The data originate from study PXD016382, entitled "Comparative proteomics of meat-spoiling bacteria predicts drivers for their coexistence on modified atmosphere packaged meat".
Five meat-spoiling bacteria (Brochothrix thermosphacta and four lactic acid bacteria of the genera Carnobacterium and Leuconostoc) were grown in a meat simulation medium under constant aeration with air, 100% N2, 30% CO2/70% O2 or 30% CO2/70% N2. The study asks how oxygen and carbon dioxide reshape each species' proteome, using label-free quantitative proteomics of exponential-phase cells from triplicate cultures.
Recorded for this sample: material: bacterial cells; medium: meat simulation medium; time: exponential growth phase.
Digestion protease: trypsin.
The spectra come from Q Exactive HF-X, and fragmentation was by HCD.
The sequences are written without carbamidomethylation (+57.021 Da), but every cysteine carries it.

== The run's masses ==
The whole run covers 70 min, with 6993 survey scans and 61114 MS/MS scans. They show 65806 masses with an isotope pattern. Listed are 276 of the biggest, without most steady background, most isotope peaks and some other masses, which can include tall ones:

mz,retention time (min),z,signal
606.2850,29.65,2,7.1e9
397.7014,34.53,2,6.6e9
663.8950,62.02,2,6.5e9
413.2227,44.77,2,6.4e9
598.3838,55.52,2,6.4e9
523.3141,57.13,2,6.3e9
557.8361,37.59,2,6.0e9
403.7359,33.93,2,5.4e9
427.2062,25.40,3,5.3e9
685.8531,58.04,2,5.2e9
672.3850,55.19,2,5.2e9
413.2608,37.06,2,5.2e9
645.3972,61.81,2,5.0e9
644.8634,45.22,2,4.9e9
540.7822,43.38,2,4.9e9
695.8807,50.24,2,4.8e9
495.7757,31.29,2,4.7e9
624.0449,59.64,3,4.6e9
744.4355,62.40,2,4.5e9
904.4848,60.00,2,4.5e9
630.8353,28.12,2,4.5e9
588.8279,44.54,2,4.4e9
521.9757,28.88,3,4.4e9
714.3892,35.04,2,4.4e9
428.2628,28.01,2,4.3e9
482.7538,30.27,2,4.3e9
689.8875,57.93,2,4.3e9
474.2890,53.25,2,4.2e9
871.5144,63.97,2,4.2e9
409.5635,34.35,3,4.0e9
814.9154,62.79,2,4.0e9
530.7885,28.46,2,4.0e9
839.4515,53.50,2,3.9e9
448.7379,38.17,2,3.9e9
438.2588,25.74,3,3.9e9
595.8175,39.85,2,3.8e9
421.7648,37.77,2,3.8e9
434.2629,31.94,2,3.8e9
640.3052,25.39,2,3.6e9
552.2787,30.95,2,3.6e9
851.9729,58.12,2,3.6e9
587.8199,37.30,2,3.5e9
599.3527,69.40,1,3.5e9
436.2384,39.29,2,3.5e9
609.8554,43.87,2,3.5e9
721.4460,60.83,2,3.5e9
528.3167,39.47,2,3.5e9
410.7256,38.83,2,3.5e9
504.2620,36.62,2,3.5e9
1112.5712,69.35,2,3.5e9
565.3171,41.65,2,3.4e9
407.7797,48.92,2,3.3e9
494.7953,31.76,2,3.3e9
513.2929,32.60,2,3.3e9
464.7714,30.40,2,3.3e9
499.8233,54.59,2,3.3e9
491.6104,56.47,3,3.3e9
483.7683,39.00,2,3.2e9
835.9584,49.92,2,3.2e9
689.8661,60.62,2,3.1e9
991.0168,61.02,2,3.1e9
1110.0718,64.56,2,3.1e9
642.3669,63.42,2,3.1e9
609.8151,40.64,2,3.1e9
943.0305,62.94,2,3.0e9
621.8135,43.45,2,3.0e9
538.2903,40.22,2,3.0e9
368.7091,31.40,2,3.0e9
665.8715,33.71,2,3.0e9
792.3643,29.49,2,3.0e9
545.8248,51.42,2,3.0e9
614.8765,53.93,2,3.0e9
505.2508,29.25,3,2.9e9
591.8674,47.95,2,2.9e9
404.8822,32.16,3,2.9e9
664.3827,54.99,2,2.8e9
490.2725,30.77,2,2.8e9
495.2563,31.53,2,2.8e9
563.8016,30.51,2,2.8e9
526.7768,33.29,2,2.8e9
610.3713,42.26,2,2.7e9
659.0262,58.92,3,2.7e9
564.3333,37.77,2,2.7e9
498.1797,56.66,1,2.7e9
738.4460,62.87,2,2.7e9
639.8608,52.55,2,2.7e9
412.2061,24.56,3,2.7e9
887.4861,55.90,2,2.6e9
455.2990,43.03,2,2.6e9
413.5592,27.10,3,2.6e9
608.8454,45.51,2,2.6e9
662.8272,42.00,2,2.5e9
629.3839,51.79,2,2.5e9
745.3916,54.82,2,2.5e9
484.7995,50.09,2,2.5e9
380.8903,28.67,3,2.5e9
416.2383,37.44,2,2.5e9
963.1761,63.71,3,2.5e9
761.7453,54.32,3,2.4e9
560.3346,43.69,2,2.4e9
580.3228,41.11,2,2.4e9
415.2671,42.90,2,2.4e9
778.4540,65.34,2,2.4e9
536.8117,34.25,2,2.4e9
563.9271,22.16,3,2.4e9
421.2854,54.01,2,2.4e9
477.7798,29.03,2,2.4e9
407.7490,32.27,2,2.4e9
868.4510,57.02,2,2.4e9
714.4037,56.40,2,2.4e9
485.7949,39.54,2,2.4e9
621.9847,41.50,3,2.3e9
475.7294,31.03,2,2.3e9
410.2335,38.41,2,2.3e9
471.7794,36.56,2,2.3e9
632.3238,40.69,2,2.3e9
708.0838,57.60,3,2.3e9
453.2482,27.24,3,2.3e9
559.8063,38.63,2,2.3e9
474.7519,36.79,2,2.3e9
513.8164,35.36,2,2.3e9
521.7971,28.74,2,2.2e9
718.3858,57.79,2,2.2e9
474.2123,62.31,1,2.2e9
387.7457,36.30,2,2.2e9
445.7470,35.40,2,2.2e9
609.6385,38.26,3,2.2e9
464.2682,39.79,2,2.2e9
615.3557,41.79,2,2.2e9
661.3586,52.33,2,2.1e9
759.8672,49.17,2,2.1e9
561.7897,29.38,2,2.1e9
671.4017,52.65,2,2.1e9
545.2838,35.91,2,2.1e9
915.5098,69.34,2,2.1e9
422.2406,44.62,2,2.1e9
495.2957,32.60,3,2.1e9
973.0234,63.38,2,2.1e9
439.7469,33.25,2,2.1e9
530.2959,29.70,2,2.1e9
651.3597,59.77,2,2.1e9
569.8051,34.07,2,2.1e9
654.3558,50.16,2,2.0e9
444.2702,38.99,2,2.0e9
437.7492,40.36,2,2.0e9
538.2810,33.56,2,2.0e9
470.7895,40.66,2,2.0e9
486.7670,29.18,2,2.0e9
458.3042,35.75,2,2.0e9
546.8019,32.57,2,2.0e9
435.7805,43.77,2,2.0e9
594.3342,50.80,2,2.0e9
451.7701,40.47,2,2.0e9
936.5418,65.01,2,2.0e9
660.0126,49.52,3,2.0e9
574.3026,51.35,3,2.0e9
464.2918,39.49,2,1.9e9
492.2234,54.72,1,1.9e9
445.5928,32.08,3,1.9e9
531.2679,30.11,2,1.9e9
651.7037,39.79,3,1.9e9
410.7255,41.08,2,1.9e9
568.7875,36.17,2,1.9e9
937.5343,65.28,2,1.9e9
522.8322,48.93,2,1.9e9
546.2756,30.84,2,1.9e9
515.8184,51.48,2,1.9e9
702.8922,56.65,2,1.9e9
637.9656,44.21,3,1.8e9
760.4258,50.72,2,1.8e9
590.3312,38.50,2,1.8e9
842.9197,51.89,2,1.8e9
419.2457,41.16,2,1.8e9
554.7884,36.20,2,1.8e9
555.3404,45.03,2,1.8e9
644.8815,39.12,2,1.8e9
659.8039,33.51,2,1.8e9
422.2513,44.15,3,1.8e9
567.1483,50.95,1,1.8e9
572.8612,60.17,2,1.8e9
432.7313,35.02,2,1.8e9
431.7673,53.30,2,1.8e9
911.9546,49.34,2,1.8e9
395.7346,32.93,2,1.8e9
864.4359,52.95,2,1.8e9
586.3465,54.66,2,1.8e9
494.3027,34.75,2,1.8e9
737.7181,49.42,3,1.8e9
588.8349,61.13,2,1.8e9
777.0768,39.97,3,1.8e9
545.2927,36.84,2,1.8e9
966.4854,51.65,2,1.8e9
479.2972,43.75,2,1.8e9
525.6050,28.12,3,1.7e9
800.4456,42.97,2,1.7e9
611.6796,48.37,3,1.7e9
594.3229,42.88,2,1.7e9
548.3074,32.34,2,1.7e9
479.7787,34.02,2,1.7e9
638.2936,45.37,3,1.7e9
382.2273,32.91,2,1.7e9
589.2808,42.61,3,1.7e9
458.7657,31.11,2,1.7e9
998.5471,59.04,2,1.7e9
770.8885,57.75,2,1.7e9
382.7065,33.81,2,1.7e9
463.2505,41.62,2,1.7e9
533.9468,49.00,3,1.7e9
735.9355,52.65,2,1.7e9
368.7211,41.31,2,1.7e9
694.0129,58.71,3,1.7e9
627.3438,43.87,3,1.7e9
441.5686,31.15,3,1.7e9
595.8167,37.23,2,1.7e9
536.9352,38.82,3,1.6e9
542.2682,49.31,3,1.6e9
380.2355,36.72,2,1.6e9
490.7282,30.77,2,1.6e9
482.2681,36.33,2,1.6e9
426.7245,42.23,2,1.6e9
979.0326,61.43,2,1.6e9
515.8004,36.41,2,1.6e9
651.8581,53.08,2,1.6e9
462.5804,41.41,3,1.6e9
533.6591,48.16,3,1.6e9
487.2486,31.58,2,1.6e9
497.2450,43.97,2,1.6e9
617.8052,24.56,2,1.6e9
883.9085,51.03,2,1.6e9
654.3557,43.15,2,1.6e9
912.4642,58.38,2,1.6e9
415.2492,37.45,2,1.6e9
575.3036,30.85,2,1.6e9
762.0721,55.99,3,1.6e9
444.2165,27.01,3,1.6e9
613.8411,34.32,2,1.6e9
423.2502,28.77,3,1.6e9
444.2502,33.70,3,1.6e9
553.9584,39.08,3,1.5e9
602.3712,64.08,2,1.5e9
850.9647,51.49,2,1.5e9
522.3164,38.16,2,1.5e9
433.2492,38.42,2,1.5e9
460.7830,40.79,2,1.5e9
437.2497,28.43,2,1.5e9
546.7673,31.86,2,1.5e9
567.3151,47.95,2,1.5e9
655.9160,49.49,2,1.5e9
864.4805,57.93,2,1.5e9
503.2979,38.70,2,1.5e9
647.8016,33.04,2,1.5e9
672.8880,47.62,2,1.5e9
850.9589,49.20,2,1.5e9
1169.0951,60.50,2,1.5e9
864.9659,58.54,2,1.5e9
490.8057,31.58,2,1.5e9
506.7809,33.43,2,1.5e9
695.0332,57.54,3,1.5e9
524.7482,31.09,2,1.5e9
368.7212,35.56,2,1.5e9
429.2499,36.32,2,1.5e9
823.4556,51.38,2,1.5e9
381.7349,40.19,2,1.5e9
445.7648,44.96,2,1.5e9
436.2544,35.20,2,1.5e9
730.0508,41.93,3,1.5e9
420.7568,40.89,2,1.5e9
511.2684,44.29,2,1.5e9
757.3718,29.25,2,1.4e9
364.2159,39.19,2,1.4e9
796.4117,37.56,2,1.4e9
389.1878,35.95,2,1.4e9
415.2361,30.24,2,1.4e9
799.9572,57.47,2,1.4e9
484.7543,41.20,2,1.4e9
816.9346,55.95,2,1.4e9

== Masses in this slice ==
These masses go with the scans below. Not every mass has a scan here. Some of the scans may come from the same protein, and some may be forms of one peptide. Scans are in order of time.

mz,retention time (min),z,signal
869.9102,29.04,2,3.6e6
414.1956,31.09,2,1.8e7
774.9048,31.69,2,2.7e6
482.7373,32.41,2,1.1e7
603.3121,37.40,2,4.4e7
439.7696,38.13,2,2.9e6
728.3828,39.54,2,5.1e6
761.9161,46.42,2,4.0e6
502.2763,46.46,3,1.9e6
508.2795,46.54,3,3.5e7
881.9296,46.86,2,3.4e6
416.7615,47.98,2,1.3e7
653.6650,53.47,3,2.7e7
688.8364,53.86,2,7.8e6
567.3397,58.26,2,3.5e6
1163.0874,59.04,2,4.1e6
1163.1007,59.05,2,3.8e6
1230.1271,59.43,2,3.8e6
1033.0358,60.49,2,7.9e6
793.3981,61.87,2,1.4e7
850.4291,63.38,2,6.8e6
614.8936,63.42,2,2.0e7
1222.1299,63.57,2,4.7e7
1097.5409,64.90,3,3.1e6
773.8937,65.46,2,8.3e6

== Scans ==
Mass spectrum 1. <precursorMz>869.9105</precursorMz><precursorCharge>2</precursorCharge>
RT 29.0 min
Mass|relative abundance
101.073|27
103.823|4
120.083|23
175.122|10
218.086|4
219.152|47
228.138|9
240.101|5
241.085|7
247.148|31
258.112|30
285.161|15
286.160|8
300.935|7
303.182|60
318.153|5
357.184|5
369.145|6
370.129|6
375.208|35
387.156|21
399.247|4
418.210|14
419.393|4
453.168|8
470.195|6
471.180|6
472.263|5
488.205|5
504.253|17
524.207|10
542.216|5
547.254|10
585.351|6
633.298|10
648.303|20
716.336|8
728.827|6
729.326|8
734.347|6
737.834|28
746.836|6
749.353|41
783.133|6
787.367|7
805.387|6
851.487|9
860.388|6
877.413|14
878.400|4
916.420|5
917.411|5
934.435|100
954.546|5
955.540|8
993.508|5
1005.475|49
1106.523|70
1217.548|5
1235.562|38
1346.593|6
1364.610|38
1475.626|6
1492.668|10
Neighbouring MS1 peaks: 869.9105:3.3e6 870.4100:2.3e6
Assigned peaks: 934.44 = y8, 1106.52 = y10, 303.18 = y2, 1005.48 = y9, 219.15 = a2, 749.35 = y6, 1235.56 = y11, 1364.61 = y12, 375.21 = b3, 247.15 = b2, 258.11 = internal QE, 737.83 = y13-18^2+, 101.07 = Q immonium, 120.08 = F immonium, 387.16 = internal QEE, 648.30 = y5, 504.25 = b4, 418.21 = y3, 877.41 = y7, 547.25 = y4, 1492.67 = y13, 633.30 = b5, 175.12 = y1, 228.14 = internal VQ, 716.34 = b6-18, 787.37 = b7-18, 369.15 = internal QEE-18, 746.84 = y13^2+, 734.35 = b6, 805.39 = b7, 860.39 = y7-17, 1346.59 = y12-18, 488.21 = internal QEET, 357.18 = internal VQE, 1217.55 = y11-18, 917.41 = y8-17, 240.10 = internal QE-18, 916.42 = y8-18
First choice: FVQEETAGQTTEDQR - very high

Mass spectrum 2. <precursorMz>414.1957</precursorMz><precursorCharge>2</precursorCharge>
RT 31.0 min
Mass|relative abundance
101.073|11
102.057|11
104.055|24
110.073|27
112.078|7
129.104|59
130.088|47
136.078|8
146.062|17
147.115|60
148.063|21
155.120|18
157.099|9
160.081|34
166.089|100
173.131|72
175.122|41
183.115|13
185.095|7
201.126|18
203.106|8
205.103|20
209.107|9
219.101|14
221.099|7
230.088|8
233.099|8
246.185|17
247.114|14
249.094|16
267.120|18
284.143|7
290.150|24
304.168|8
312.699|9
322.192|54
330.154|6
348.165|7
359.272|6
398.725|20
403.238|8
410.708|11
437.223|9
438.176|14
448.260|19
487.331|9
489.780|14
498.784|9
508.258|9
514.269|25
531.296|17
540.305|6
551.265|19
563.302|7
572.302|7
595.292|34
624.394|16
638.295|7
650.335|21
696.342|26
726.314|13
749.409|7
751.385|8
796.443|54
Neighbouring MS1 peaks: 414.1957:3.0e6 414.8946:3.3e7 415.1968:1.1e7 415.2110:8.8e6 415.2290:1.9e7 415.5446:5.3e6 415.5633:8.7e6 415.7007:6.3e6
Assigned peaks: 322.19 = y2, 175.12 = y1, 595.29 = y5, 696.34 = y6, 104.06 = M immonium, 205.10 = a2, 437.22 = y3, 508.26 = y4, 233.10 = b2
First choice: MTSADFR - very high
Probable second peptide in the scan: VM[Oxidation]TVGDHQLVK (3+), giving 147.12 = y1, 246.19 = y2, 247.11 = b2, 348.17 = b3, 359.27 = y3, 487.33 = y4, 624.39 = y5, 796.44 = y7

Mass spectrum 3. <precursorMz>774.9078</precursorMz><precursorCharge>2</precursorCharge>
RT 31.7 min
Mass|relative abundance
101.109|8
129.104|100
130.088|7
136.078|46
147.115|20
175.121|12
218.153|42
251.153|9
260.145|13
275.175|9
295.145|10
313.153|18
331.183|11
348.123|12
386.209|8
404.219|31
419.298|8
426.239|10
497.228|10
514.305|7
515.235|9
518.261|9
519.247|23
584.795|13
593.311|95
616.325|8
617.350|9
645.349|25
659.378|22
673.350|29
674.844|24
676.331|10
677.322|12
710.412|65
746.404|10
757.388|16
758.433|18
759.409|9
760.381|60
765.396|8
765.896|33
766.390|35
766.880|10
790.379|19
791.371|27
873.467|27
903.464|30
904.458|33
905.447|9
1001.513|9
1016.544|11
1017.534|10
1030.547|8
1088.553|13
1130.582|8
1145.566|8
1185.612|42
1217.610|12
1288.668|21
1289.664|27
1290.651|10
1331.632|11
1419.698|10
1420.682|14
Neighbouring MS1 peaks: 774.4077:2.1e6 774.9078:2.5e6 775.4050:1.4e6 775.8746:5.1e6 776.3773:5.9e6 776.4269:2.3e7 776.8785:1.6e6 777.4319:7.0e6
Assigned peaks: -
First choice: no confident match

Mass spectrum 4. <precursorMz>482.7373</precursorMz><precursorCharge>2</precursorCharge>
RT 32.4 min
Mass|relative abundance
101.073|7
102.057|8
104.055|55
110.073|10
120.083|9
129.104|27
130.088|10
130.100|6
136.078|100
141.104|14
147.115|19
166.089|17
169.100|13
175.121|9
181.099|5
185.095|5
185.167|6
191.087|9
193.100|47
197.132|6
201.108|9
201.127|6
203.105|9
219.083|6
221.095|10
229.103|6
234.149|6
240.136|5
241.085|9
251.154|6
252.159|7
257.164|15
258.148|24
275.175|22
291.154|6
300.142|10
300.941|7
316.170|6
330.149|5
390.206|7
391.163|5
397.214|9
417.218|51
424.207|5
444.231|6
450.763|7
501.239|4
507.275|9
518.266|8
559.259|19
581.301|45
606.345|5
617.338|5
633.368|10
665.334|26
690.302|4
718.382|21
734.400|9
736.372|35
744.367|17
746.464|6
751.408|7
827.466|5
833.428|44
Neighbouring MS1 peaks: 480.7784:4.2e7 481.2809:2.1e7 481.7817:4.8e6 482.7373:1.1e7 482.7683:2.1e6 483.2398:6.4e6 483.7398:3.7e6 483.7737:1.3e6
Assigned peaks: 104.06 = M immonium, 417.22 = y7^2+, 833.43 = y7, 736.37 = y6, 129.10 = y1-18, 665.33 = y5, 258.15 = y2-17, 275.18 = y2, 559.26 = internal PAFQD, 147.12 = y1, 257.16 = y2-18, 300.14 = b3, 130.09 = y1-17, 201.11 = a2, 120.08 = F immonium, 518.27 = y4, 390.21 = y3, 101.07 = Q immonium, 316.17 = internal PAF, 444.23 = internal PAFQ, 229.10 = b2, 690.30 = b6, 501.24 = y4-17
First choice: MPAFQDQK - very high

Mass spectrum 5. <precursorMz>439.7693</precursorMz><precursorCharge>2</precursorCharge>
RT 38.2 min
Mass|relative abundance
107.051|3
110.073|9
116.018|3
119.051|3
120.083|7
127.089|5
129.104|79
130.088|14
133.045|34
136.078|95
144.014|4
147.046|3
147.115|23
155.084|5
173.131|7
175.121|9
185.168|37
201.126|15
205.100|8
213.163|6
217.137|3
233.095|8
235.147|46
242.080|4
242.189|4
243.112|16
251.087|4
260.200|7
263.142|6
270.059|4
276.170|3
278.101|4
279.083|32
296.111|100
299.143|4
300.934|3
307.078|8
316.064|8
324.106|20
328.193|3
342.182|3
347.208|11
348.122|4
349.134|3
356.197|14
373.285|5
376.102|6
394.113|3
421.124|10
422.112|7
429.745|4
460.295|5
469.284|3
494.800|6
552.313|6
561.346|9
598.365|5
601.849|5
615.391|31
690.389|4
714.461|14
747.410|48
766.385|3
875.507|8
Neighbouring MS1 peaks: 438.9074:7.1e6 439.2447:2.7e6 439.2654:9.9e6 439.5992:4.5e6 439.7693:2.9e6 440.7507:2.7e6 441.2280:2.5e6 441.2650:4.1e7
Assigned peaks: 136.08 = Y immonium, 129.10 = y1-18, 235.15 = a2, 615.39 = y5, 147.12 = y1, 356.20 = internal NQL, 130.09 = y1-17, 714.46 = y6, 260.20 = y2, 263.14 = b2, 373.29 = y3, 598.37 = y5-17, 242.19 = y2-18, 342.18 = internal VNQ, 469.28 = internal NQLL
First choice: YVNQLLK isolated at M+1 - moderate

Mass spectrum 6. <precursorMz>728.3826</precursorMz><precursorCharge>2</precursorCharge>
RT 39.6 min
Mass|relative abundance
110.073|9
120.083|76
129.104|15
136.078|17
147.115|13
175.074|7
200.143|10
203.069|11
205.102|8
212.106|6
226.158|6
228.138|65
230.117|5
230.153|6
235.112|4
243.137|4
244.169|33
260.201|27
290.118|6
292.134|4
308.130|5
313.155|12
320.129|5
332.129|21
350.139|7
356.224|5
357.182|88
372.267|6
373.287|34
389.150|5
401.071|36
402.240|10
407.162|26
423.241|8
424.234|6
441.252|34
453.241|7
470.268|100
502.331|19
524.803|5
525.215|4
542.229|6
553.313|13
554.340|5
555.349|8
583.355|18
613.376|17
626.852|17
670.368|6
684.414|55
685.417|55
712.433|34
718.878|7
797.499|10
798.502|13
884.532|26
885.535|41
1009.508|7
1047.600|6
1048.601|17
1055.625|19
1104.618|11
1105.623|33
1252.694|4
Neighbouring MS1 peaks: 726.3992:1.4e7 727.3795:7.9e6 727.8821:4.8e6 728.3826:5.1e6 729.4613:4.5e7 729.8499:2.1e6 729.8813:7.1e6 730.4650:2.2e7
Assigned peaks: -
First choice: unknown

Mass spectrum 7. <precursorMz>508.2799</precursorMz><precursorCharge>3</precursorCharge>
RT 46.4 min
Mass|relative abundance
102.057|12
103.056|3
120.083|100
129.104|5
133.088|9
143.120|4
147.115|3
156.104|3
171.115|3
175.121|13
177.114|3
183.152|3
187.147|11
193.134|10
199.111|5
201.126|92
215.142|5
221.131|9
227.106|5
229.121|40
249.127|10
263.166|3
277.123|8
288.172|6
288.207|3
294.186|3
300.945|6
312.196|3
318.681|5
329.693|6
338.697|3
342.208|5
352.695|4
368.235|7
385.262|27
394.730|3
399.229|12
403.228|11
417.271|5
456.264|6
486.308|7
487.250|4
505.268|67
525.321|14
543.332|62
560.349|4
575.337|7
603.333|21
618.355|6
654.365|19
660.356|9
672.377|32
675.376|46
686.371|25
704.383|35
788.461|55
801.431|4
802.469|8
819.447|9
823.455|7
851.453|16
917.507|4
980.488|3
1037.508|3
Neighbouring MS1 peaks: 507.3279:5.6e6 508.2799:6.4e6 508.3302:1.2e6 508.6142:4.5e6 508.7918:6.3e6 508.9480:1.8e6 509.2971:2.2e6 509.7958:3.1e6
Assigned peaks: 120.08 = F immonium, 543.33 = y5, 704.38 = b6, 672.38 = y6, 385.26 = y3, 686.37 = b6-18, 603.33 = b5, 654.37 = y6-18, 851.45 = b7, 525.32 = y5-18, 175.12 = y1, 102.06 = E immonium, 193.13 = y3^2+, 249.13 = internal FT, 819.45 = y7, 221.13 = internal FT-28, 277.12 = internal FE, 823.46 = a7, 486.31 = y4, 575.34 = a5, 368.24 = y3-17, 456.26 = b4, 199.11 = internal TP, 352.70 = b6^2+, 801.43 = y7-18, 263.17 = y5-18^2+, 288.21 = y2, 171.12 = internal TP-28, 312.20 = internal TPI, 294.19 = internal TPI-18
First choice: IRDAFTFEGTPIR - very high
Probable second peptide in the scan: DILGIPSSSK (2+), giving 147.12 = y1, 229.12 = b2, 342.21 = b3, 399.23 = b4, 505.27 = y5, 618.36 = y6, 675.38 = y7, 788.46 = y8

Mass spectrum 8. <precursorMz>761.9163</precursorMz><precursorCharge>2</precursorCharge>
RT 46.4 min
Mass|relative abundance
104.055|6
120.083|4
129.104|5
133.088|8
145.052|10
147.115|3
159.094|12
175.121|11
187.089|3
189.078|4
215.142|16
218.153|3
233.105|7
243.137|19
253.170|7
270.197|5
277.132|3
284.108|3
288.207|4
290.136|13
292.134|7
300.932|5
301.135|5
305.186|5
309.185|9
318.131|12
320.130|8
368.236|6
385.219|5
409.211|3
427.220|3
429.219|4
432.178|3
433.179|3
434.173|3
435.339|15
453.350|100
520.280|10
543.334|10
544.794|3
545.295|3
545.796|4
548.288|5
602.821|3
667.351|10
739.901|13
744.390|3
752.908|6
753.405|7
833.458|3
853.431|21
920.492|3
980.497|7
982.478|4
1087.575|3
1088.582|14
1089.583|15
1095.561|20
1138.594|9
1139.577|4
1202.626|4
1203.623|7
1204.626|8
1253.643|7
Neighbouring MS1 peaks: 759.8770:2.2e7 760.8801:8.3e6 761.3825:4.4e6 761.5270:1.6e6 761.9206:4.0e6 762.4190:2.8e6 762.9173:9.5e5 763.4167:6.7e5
Same neutral mass as scan 7, in a different charge state and at about the same time. Shared peaks include that scan's y1, y2 and y5.
Assigned peaks: 175.12 = y1, 543.33 = y5, 1138.59 = y10, 753.41 = parent-17^2+, 1253.64 = y11, 253.17 = b2-17, 980.50 = b8, 368.24 = y3-17, 752.91 = parent-18^2+, 270.20 = b2, 385.22 = b3, 120.08 = F immonium, 288.21 = y2, 920.49 = y8
First choice: IRDAFTFEGTPIR - very high

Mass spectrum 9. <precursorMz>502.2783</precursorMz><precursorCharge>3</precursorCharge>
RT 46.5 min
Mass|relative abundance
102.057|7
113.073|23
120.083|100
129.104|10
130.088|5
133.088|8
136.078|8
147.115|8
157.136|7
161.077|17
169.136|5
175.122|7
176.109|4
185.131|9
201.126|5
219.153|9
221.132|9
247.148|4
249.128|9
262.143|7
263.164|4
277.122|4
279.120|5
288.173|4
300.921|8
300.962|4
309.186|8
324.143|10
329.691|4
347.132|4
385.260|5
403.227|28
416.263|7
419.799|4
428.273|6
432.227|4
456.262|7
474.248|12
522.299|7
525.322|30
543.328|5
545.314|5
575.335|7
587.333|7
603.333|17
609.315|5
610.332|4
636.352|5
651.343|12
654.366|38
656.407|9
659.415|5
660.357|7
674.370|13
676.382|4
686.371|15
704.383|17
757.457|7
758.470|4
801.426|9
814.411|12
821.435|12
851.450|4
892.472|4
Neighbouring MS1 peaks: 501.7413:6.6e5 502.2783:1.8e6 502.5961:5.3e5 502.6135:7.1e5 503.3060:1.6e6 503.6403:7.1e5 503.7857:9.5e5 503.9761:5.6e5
Compared with scan 7, this peptide measures about 18.00 Da lighter. Shared peaks include that scan's b4, b5, b6, b7, y1 and y3. Shifted by that mass: that scan's y5 to 525.32, y6 to 654.37.
Assigned peaks: 120.08 = F immonium, 654.37 = y6, 525.32 = y5, 704.38 = b6, 603.33 = b5, 686.37 = b6-18, 456.26 = b4, 175.12 = y1, 102.06 = E immonium, 575.34 = a5, 636.35 = y6-18, 385.26 = y3, 609.32 = b11^2+, 851.45 = b7, 263.16 = y5^2+, 676.38 = a6
First choice: IRDAFTFEGT[Dehydrated]PIR - moderate; else IRDAFTFE[Dehydrated]GTPIR - very low
The fragments leave the site open.

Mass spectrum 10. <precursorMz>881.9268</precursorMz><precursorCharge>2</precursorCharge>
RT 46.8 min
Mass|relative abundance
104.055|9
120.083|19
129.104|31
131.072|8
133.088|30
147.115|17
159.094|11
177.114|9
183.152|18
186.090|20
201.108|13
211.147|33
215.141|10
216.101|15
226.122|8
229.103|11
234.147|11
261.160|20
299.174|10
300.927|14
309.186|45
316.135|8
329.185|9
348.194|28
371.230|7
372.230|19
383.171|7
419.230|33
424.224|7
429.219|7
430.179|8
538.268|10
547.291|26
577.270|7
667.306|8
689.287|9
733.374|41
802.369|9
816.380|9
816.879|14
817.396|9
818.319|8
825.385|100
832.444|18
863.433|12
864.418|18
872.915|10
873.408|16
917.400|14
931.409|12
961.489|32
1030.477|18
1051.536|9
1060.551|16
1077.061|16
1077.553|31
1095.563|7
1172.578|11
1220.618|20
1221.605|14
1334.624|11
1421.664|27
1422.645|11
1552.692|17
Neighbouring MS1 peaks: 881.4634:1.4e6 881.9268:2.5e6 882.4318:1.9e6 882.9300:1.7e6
Assigned peaks: 825.39 = y14^2+, 733.37 = y6, 419.23 = y4, 211.15 = b2, 961.49 = y8, 129.10 = y1-18, 348.19 = y3, 1421.66 = y12, 547.29 = y5, 261.16 = y2, 1030.48 = b9, 832.44 = y7, 183.15 = a2, 147.12 = y1, 1552.69 = y13, 873.41 = parent-17^2+, 1060.55 = y9, 816.88 = y14-17^2+, 201.11 = internal PM-28, 931.41 = b8, 1334.62 = y11, 229.10 = internal PM, 159.09 = W immonium, 872.92 = parent-18^2+, 802.37 = b7, 816.38 = y14-18^2+, 689.29 = internal PMSNCV, 104.06 = M immonium, 316.14 = internal PMS, 430.18 = internal PMSN, 429.22 = b4
First choice: IPMSNCVEVWQASNK - very high

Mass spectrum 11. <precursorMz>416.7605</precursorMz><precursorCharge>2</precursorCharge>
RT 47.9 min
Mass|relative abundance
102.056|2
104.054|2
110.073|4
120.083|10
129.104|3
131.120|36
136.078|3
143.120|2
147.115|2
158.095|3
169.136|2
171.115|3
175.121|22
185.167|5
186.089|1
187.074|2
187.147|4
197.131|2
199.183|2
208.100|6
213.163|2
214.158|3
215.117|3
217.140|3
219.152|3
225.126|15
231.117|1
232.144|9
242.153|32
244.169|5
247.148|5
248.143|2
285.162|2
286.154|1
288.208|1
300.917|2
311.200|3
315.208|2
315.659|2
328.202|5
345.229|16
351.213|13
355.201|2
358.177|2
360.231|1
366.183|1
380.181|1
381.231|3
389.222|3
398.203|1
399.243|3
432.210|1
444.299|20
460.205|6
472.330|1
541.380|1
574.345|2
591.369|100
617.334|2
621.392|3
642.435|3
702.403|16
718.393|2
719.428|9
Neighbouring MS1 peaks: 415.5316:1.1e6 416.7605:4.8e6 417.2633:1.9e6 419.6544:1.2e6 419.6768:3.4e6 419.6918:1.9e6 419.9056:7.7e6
Assigned peaks: 591.37 = y5, 242.15 = b2, 175.12 = y1, 444.30 = y4, 345.23 = y3, 702.40 = y6-17, 225.13 = b2-17, 120.08 = F immonium, 719.43 = y6, 232.14 = y2, 247.15 = internal FV, 185.17 = internal VL-28, 328.20 = y3-17, 171.12 = internal LG, 214.16 = a2, 215.12 = y2-17, 158.10 = y1-17, 389.22 = b3, 219.15 = internal FV-28, 143.12 = internal LG-28, 574.35 = y5-17, 213.16 = internal VL, 360.23 = internal FVL
First choice: LQFVLGR - very high

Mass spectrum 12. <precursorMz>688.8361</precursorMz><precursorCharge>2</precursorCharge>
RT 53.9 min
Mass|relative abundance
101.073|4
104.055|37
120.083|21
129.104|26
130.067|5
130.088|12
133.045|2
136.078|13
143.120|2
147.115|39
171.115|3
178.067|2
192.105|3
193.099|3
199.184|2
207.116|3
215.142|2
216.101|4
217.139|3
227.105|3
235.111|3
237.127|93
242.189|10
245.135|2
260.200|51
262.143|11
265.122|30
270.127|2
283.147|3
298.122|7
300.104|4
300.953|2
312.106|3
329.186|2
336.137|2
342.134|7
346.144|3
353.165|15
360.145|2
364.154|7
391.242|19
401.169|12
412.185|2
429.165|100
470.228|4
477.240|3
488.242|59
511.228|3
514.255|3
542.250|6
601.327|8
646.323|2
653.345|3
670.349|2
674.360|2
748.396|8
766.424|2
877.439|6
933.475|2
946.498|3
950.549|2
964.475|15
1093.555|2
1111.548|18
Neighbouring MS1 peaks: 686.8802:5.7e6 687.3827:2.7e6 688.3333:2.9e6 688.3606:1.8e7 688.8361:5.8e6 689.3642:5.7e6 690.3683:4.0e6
Assigned peaks: 237.13 = a2, 488.24 = y4, 147.12 = y1, 265.12 = b2, 129.10 = y1-18, 120.08 = F immonium, 1111.55 = y9, 964.48 = y8, 136.08 = Y immonium, 130.09 = y1-17, 262.14 = y2, 748.40 = y6, 601.33 = y5, 364.15 = internal FSE, 342.13 = internal PED, 877.44 = y7, 470.23 = y4-18, 235.11 = internal FS, 346.14 = internal FSE-18, 207.12 = internal FS-28, 227.11 = internal PE, 511.23 = internal FSEF, 477.24 = internal SEFL
First choice: TYFSEFLPEDK isolated at M+1 - very high

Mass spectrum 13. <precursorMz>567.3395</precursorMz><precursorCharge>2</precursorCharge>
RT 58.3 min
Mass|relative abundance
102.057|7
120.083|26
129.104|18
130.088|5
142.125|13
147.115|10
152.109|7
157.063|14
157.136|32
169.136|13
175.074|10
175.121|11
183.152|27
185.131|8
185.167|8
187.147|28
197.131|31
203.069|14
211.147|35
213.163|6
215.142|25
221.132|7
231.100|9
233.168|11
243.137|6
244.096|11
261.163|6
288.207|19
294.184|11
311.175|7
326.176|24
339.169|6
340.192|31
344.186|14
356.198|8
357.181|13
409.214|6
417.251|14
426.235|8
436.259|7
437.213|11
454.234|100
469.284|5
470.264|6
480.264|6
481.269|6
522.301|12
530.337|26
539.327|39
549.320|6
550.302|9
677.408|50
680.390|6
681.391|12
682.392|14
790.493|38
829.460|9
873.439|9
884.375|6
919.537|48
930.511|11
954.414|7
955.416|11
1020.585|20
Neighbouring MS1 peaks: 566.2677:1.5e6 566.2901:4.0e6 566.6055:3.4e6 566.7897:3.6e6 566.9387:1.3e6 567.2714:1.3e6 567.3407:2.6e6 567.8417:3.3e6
Assigned peaks: 677.41 = y5, 919.54 = y7, 790.49 = y6, 197.13 = b2-18, 187.15 = a2, 530.34 = y4, 120.08 = F immonium, 215.14 = b2, 326.18 = b3-18, 1020.59 = y8, 288.21 = y2, 344.19 = b3, 417.25 = y3, 175.12 = y1, 102.06 = E immonium
First choice: LTELFLELR - very high

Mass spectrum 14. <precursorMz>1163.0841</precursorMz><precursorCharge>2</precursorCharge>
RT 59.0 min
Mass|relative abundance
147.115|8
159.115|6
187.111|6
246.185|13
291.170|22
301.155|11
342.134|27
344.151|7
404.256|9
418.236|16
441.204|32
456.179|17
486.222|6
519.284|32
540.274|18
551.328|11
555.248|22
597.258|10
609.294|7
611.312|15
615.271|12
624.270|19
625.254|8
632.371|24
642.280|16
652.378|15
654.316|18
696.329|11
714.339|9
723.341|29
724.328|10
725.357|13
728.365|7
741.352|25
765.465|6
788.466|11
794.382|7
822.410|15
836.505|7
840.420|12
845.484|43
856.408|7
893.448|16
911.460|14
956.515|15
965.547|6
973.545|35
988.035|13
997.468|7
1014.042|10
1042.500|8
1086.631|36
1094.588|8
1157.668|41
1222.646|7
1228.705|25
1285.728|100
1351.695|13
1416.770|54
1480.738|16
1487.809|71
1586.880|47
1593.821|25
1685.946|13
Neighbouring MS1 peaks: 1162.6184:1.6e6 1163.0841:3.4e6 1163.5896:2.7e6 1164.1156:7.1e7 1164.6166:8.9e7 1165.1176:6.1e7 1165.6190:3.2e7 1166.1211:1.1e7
Assigned peaks: 1593.82 = y14, 291.17 = y3, 1480.74 = y13, 652.38 = y6, 1351.70 = y12, 615.27 = b6-18, 551.33 = y5, 714.34 = b7-18, 404.26 = y4, 147.12 = y1, 1094.59 = y10, 1222.65 = y11, 344.15 = b3, 836.51 = y8, 765.47 = y7, 965.55 = y9
First choice: VEDSTTVLEEQEEALTFIGSK - high

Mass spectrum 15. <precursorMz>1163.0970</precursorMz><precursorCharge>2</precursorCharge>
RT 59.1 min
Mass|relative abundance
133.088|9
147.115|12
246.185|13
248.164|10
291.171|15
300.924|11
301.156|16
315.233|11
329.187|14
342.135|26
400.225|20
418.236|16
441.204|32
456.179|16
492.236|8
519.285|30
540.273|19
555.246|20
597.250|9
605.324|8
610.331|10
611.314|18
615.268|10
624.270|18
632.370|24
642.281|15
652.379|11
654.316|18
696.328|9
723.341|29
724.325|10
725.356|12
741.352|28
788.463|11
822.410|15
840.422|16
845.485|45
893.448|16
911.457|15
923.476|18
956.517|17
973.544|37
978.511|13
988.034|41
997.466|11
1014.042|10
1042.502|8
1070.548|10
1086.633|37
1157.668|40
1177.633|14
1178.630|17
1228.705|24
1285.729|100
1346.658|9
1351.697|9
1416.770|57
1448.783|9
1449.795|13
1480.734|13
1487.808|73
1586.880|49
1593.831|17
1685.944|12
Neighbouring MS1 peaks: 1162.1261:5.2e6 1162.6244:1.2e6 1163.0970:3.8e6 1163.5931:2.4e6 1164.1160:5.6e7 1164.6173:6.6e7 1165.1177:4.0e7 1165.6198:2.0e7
Same precursor as scan 14 and at about the same time. Shared peaks include scan 14's y1, y3, y6, y12, y13 and y14.
Assigned peaks: 1593.83 = y14, 291.17 = y3, 1480.73 = y13, 147.12 = y1, 652.38 = y6, 615.27 = b6-18, 1351.70 = y12
First choice: VEDSTTVLEEQEEALTFIGSK - high

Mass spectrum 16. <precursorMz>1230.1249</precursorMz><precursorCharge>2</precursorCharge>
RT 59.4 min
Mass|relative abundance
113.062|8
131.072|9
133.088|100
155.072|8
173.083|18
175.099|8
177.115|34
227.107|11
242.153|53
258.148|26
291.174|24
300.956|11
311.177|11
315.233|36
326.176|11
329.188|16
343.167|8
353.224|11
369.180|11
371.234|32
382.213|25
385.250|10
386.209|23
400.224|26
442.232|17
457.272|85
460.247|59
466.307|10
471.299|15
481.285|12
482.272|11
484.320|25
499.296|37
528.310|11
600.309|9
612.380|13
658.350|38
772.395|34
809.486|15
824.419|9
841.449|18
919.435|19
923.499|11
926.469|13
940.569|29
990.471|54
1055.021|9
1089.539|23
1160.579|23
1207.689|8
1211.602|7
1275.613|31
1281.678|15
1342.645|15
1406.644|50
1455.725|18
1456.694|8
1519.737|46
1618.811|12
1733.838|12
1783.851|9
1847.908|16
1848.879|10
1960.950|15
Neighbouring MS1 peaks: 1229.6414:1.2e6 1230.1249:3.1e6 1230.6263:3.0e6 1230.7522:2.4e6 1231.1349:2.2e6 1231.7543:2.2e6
Assigned peaks: 460.25 = y4, 990.47 = y9, 242.15 = b2, 1406.64 = y13, 1519.74 = y14, 658.35 = y6, 499.30 = b5, 772.40 = y7, 371.23 = internal SAVL, 1275.61 = y12, 258.15 = internal SAV, 400.22 = b4, 382.21 = b4-18, 1089.54 = y10, 1160.58 = y11, 386.21 = internal QSAV, 919.44 = y8, 841.45 = b8, 442.23 = y4-18, 329.19 = b3, 1281.68 = b12-18, 1960.95 = y18, 471.30 = a5, 1342.65 = y13-64, 926.47 = y9-64, 612.38 = b6, 1733.84 = y16, 481.29 = b5-18, 1618.81 = y15, 311.18 = b3-18, 923.50 = b9-17, 482.27 = b5-17, 824.42 = b8-17, 343.17 = internal LND, 1211.60 = y12-64
First choice: IQSAVLNDVIMDAVAM[Oxidation]NPTPTDK - very high

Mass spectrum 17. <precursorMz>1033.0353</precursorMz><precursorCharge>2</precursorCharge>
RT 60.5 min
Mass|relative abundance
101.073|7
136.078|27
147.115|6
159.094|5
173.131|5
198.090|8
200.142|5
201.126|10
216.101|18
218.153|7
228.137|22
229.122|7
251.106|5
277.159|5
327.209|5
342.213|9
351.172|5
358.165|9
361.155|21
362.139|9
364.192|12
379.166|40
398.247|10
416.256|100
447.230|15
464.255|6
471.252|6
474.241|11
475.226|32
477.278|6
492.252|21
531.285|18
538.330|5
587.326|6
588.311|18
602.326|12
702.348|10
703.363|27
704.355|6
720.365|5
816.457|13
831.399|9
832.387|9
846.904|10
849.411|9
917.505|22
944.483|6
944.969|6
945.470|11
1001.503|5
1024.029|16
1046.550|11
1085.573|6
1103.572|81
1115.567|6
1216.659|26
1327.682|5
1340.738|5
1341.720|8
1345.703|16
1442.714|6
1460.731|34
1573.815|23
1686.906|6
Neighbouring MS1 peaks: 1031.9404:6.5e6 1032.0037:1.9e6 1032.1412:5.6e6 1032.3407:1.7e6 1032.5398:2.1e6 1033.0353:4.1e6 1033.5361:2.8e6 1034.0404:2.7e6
Assigned peaks: 416.26 = y4, 1103.57 = y11, 379.17 = b3, 1460.73 = y14, 475.23 = b4-17, 136.08 = Y immonium, 1216.66 = y12, 1573.82 = y15, 917.51 = y9, 492.25 = b4, 361.16 = b3-18, 531.29 = y5, 216.10 = b2, 588.31 = b5-17, 1024.03 = parent-18^2+, 1345.70 = y13, 816.46 = y8, 602.33 = y6, 364.19 = internal SYL, 1046.55 = y10, 474.24 = b4-18, 945.47 = b8-17, 398.25 = y4-18, 201.13 = y2-17, 831.40 = b7-18, 358.17 = internal LDE, 362.14 = b3-17, 849.41 = b7, 832.39 = b7-17, 198.09 = b2-18, 229.12 = internal LD, 101.07 = a1, 218.15 = y2, 464.26 = a4, 587.33 = b5-18, 1686.91 = y16, 1442.71 = y14-18, 147.12 = y1, 944.48 = b8-18, 471.25 = internal LLDE, 477.28 = internal SYLL, 1327.68 = y13-18, 277.16 = internal YL, 1001.50 = b9-18, 251.11 = internal SY, 351.17 = a3, 720.37 = b6, 200.14 = y2-18
First choice: QSYLLDEIGETLTADPTAK - very high

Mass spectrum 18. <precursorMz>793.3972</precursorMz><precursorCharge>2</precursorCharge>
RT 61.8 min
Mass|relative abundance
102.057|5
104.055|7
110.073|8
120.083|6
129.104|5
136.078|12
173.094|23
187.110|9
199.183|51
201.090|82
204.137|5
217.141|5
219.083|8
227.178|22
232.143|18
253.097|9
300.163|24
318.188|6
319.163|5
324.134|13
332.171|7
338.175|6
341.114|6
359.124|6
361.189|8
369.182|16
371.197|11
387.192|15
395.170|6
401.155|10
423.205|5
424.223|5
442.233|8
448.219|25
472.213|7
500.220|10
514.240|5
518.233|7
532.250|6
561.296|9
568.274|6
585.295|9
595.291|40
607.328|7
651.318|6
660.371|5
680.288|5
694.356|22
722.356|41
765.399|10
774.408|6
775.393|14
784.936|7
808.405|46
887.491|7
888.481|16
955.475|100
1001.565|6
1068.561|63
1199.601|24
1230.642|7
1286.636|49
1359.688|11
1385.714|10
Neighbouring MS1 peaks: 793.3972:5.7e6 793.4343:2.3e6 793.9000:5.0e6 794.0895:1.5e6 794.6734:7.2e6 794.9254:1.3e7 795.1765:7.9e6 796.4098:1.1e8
Assigned peaks: 955.48 = y8, 201.09 = b2, 1068.56 = y9, 1286.64 = y11, 808.41 = y7, 595.29 = y5, 448.22 = y4, 1199.60 = y10, 300.16 = b3, 173.09 = a2, 694.36 = y6, 232.14 = y2, 369.18 = b4-18, 387.19 = b4, 1385.71 = y12, 500.22 = b5-18, 187.11 = internal VS, 361.19 = y3, 219.08 = internal SM, 518.23 = b5, 104.06 = M immonium, 332.17 = internal SML, 120.08 = F immonium, 102.06 = E immonium
First choice: AEVSMLFNVFSEGR - very high

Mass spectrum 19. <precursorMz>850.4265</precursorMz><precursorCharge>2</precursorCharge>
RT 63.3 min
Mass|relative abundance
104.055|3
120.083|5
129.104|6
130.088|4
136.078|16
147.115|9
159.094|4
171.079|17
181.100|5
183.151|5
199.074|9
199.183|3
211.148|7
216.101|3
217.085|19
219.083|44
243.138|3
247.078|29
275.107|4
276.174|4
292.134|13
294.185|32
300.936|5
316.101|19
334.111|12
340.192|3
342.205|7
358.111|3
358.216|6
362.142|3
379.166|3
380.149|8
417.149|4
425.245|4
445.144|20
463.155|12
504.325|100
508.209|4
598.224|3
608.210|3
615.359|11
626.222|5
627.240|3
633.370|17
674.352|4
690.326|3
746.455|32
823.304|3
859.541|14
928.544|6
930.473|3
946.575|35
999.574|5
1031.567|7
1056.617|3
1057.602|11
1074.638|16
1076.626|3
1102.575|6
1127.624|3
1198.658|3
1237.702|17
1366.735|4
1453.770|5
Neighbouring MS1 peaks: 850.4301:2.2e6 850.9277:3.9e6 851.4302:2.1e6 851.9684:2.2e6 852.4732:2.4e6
Assigned peaks: 504.33 = y4, 219.08 = a2, 946.58 = y8, 294.19 = y2, 746.46 = y6, 247.08 = b2, 445.14 = b4-18, 316.10 = b3-18, 217.09 = internal SE, 633.37 = y5, 1237.70 = y10, 136.08 = Y immonium, 1074.64 = y9, 859.54 = y7, 292.13 = internal YQ, 334.11 = b3, 463.16 = b4, 615.36 = y5-18, 1057.60 = y9-17, 147.12 = y1, 199.07 = internal SE-18, 380.15 = internal SEY, 211.15 = internal PI, 358.22 = internal PIF, 129.10 = y1-18, 626.22 = b5, 183.15 = internal PI-28, 120.08 = F immonium, 1453.77 = y12, 130.09 = y1-17, 508.21 = internal SEYQ, 276.17 = y2-18, 1366.74 = y11, 1056.62 = y9-18, 216.10 = internal QS, 362.14 = internal SEY-18, 608.21 = b5-18, 598.22 = a5, 104.06 = M immonium, 243.14 = internal LE, 823.30 = b7-18, 379.17 = internal YQS, 340.19 = internal LEP
First choice: DMSEYQSILEPIFK - very high

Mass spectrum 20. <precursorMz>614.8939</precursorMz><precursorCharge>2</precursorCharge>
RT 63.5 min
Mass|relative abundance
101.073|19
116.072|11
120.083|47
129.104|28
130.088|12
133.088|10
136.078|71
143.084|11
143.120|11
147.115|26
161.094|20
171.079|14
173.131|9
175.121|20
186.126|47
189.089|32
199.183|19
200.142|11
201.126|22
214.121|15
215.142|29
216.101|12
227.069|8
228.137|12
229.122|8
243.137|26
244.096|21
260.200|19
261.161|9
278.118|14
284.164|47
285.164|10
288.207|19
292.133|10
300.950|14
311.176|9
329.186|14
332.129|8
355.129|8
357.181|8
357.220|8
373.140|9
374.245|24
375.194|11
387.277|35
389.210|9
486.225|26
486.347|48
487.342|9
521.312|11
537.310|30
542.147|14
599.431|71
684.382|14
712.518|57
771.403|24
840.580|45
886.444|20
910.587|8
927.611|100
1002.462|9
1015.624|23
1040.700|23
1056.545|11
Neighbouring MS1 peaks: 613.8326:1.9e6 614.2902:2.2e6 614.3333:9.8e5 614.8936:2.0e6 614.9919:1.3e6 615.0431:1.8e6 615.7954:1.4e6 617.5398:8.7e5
Assigned peaks: 927.61 = y8, 599.43 = y5, 712.52 = y6, 486.35 = y4, 284.16 = b3-18, 840.58 = y7, 387.28 = y3, 189.09 = b2, 1040.70 = y9, 175.12 = y1, 161.09 = a2, 101.07 = Q immonium, 288.21 = y2, 171.08 = b2-18, 329.19 = internal LSQ, 389.21 = b4, 311.18 = internal LSQ-18, 910.59 = y8-17
First choice: STLSQLLVVLR - very high

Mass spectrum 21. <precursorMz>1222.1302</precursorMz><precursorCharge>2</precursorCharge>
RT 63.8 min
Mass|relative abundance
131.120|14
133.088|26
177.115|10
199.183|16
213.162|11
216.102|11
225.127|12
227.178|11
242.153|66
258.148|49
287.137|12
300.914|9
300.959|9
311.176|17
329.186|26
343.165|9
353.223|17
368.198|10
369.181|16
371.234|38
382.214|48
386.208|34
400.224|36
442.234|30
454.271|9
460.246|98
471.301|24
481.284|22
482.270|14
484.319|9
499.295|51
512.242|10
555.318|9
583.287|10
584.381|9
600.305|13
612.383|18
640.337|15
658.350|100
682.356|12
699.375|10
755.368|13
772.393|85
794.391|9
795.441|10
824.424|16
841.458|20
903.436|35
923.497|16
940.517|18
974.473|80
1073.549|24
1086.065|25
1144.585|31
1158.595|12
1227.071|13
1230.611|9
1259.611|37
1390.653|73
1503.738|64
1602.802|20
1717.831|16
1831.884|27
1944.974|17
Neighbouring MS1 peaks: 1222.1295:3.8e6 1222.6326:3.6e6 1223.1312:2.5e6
Compared with scan 16, the neutral mass is about 15.99 Da lighter. The peaks in common include that scan's b3, b4, b5, b6, b8, y4, y6 and y7. Shifted by that mass: that scan's y8 to 903.44, y9 to 974.47, y10 to 1073.55, y11 to 1144.59, y12 to 1259.61.
Assigned peaks: 658.35 = y6, 460.25 = y4, 772.39 = y7, 974.47 = y9, 1390.65 = y13, 242.15 = b2, 1503.74 = y14, 499.30 = b5, 258.15 = internal SAV, 382.21 = b4-18, 371.23 = internal SAVL, 1259.61 = y12, 400.22 = b4, 903.44 = y8, 386.21 = internal QSAV, 1144.59 = y11, 442.23 = y4-18, 1831.88 = y17, 329.19 = b3, 471.30 = a5, 1073.55 = y10, 481.28 = b5-18, 841.46 = b8, 1602.80 = y15, 940.52 = b9, 612.38 = b6, 311.18 = b3-18, 1944.97 = y18, 824.42 = b8-17, 923.50 = b9-17, 1717.83 = y16, 640.34 = y6-18, 482.27 = b5-17, 755.37 = y7-17, 287.14 = internal QSA, 225.13 = b2-17, 216.10 = internal QS, 213.16 = internal VL, 512.24 = internal PTPTD, 343.17 = internal LND, 584.38 = a6
First choice: IQSAVLNDVIMDAVAMNPTPTDK - very high

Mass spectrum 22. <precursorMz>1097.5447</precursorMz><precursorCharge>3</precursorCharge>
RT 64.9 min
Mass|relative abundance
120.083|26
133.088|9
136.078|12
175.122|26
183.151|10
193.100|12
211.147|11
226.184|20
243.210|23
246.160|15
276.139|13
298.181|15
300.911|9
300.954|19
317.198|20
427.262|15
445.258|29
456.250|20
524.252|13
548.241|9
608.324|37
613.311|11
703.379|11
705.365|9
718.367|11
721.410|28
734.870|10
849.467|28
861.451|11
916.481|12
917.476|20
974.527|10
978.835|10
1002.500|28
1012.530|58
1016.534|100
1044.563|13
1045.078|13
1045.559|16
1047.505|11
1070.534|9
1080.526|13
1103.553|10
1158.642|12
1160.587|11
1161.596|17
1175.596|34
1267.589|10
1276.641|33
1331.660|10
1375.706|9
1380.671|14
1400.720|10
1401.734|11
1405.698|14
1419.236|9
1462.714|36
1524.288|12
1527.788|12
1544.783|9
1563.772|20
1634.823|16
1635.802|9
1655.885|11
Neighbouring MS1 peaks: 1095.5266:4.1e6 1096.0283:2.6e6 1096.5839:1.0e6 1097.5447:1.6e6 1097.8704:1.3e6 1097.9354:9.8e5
Assigned peaks: 1012.53 = y8, 608.32 = y5, 1462.71 = y12, 1175.60 = y9, 1276.64 = y10, 445.26 = y4, 721.41 = y6, 849.47 = y7, 120.08 = F immonium, 175.12 = y1, 456.25 = internal PTEK, 1563.77 = y13, 317.20 = y3, 1634.82 = y14, 246.16 = y2, 1380.67 = b12, 1405.70 = y11, 276.14 = internal FQ, 136.08 = Y immonium, 193.10 = a2, 1267.59 = b11, 548.24 = b5
First choice: GYPTEKPSMFELFQATGETYYQLYQAAR isolated at M+1 - very high

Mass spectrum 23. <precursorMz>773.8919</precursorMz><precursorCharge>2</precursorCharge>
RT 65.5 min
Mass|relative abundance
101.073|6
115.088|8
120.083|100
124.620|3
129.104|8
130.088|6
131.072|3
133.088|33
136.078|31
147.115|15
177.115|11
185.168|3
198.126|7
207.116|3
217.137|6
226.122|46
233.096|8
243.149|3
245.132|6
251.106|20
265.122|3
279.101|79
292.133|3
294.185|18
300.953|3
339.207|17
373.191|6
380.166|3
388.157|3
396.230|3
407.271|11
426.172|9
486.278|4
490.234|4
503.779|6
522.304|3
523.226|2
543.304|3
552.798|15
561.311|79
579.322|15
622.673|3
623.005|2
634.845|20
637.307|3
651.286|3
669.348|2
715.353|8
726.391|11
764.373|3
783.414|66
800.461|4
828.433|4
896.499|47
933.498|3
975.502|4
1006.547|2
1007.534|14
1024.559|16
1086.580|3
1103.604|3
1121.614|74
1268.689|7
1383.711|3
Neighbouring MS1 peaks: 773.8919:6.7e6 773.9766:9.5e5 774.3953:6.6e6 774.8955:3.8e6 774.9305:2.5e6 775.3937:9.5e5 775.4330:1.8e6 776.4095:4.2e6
Assigned peaks: 120.08 = F immonium, 561.31 = y10^2+, 279.10 = b2, 1121.61 = y10, 783.41 = y7, 896.50 = y8, 226.12 = internal PQ, 136.08 = Y immonium, 251.11 = a2, 634.85 = y11^2+, 294.19 = y2, 339.21 = internal PQL, 1024.56 = y9, 552.80 = y10-17^2+, 579.32 = y5, 147.12 = y1, 1007.53 = y9-17, 726.39 = y6, 407.27 = y3, 426.17 = b3, 129.10 = y1-18, 1268.69 = y11, 198.13 = internal PQ-28, 101.07 = Q immonium, 130.09 = y1-17, 503.78 = y9-18^2+, 217.14 = internal FP-28, 373.19 = internal FPQ, 245.13 = internal FP, 486.28 = internal FPQL, 522.30 = y4, 543.30 = internal PQLGF, 651.29 = b5, 1103.60 = y10-18, 764.37 = b6, 1383.71 = y12, 396.23 = internal PQLG, 1006.55 = y9-18, 523.23 = b4
First choice: YDFPQLGFGDLFK - very high

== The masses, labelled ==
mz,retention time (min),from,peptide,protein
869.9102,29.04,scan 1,FVQEETAGQTTEDQR,addB
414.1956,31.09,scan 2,MTSADFR,DUF975 domain-containing protein (A0A5F0MEC8)
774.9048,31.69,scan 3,unlabelled,-
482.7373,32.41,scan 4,MPAFQDQK,addB
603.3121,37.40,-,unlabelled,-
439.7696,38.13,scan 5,YVNQLLK isolated at M+1 (uncertain),"DUF975 domain-containing protein (A0A5F0MEC8), if the peptide is right"
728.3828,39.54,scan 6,unlabelled,-
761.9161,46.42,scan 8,IRDAFTFEGTPIR,der
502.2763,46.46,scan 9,IRDAFTFEGT[Dehydrated]PIR (site uncertain),der
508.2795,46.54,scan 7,IRDAFTFEGTPIR,der
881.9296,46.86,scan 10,IPMSNCVEVWQASNK,addB
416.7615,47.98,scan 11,LQFVLGR,addB
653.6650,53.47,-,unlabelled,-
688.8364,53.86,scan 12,TYFSEFLPEDK isolated at M+1,addB
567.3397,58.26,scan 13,LTELFLELR,addB
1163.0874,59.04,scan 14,VEDSTTVLEEQEEALTFIGSK,addB
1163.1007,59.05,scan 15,VEDSTTVLEEQEEALTFIGSK,addB
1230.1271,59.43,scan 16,IQSAVLNDVIMDAVAM[Oxidation]NPTPTDK,der
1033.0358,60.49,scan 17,QSYLLDEIGETLTADPTAK,addB
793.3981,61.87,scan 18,AEVSMLFNVFSEGR,DUF975 domain-containing protein (A0A5F0MEC8)
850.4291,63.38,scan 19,DMSEYQSILEPIFK,addB
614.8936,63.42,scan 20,STLSQLLVVLR,addB
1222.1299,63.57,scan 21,IQSAVLNDVIMDAVAMNPTPTDK,der
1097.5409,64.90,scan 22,GYPTEKPSMFELFQATGETYYQLYQAAR isolated at M+1,addB
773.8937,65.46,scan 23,YDFPQLGFGDLFK,DUF975 domain-containing protein (A0A5F0MEC8)

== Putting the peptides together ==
- Scans 1, 4, 10, 11, 12, 13, 14, 15, 17, 19, 20 and 22: 11 peptides of ATP-dependent helicase/deoxyribonuclease subunit B (addB, A0A7Z8G3S2). These scans cover residues 3-9, 15-33, 57-64, 131-139, 245-272, 320-334, 365-378, 484-498, 659-669, 732-752 and 754-764 of its 1204 residues.
- Scans 2, 18 and 23: 3 peptides of DUF975 domain-containing protein (CKN69_08210, A0A5F0MEC8). These scans cover residues 4-10, 81-94 and 185-197 of its 255 residues. Scan 5 may belong here too.
- Scans 7, 8, 9, 16 and 21: 2 peptides of GTPase Der (der, A0A2R8A0H8). These scans cover residues 355-377 and 418-430 of its 437 residues.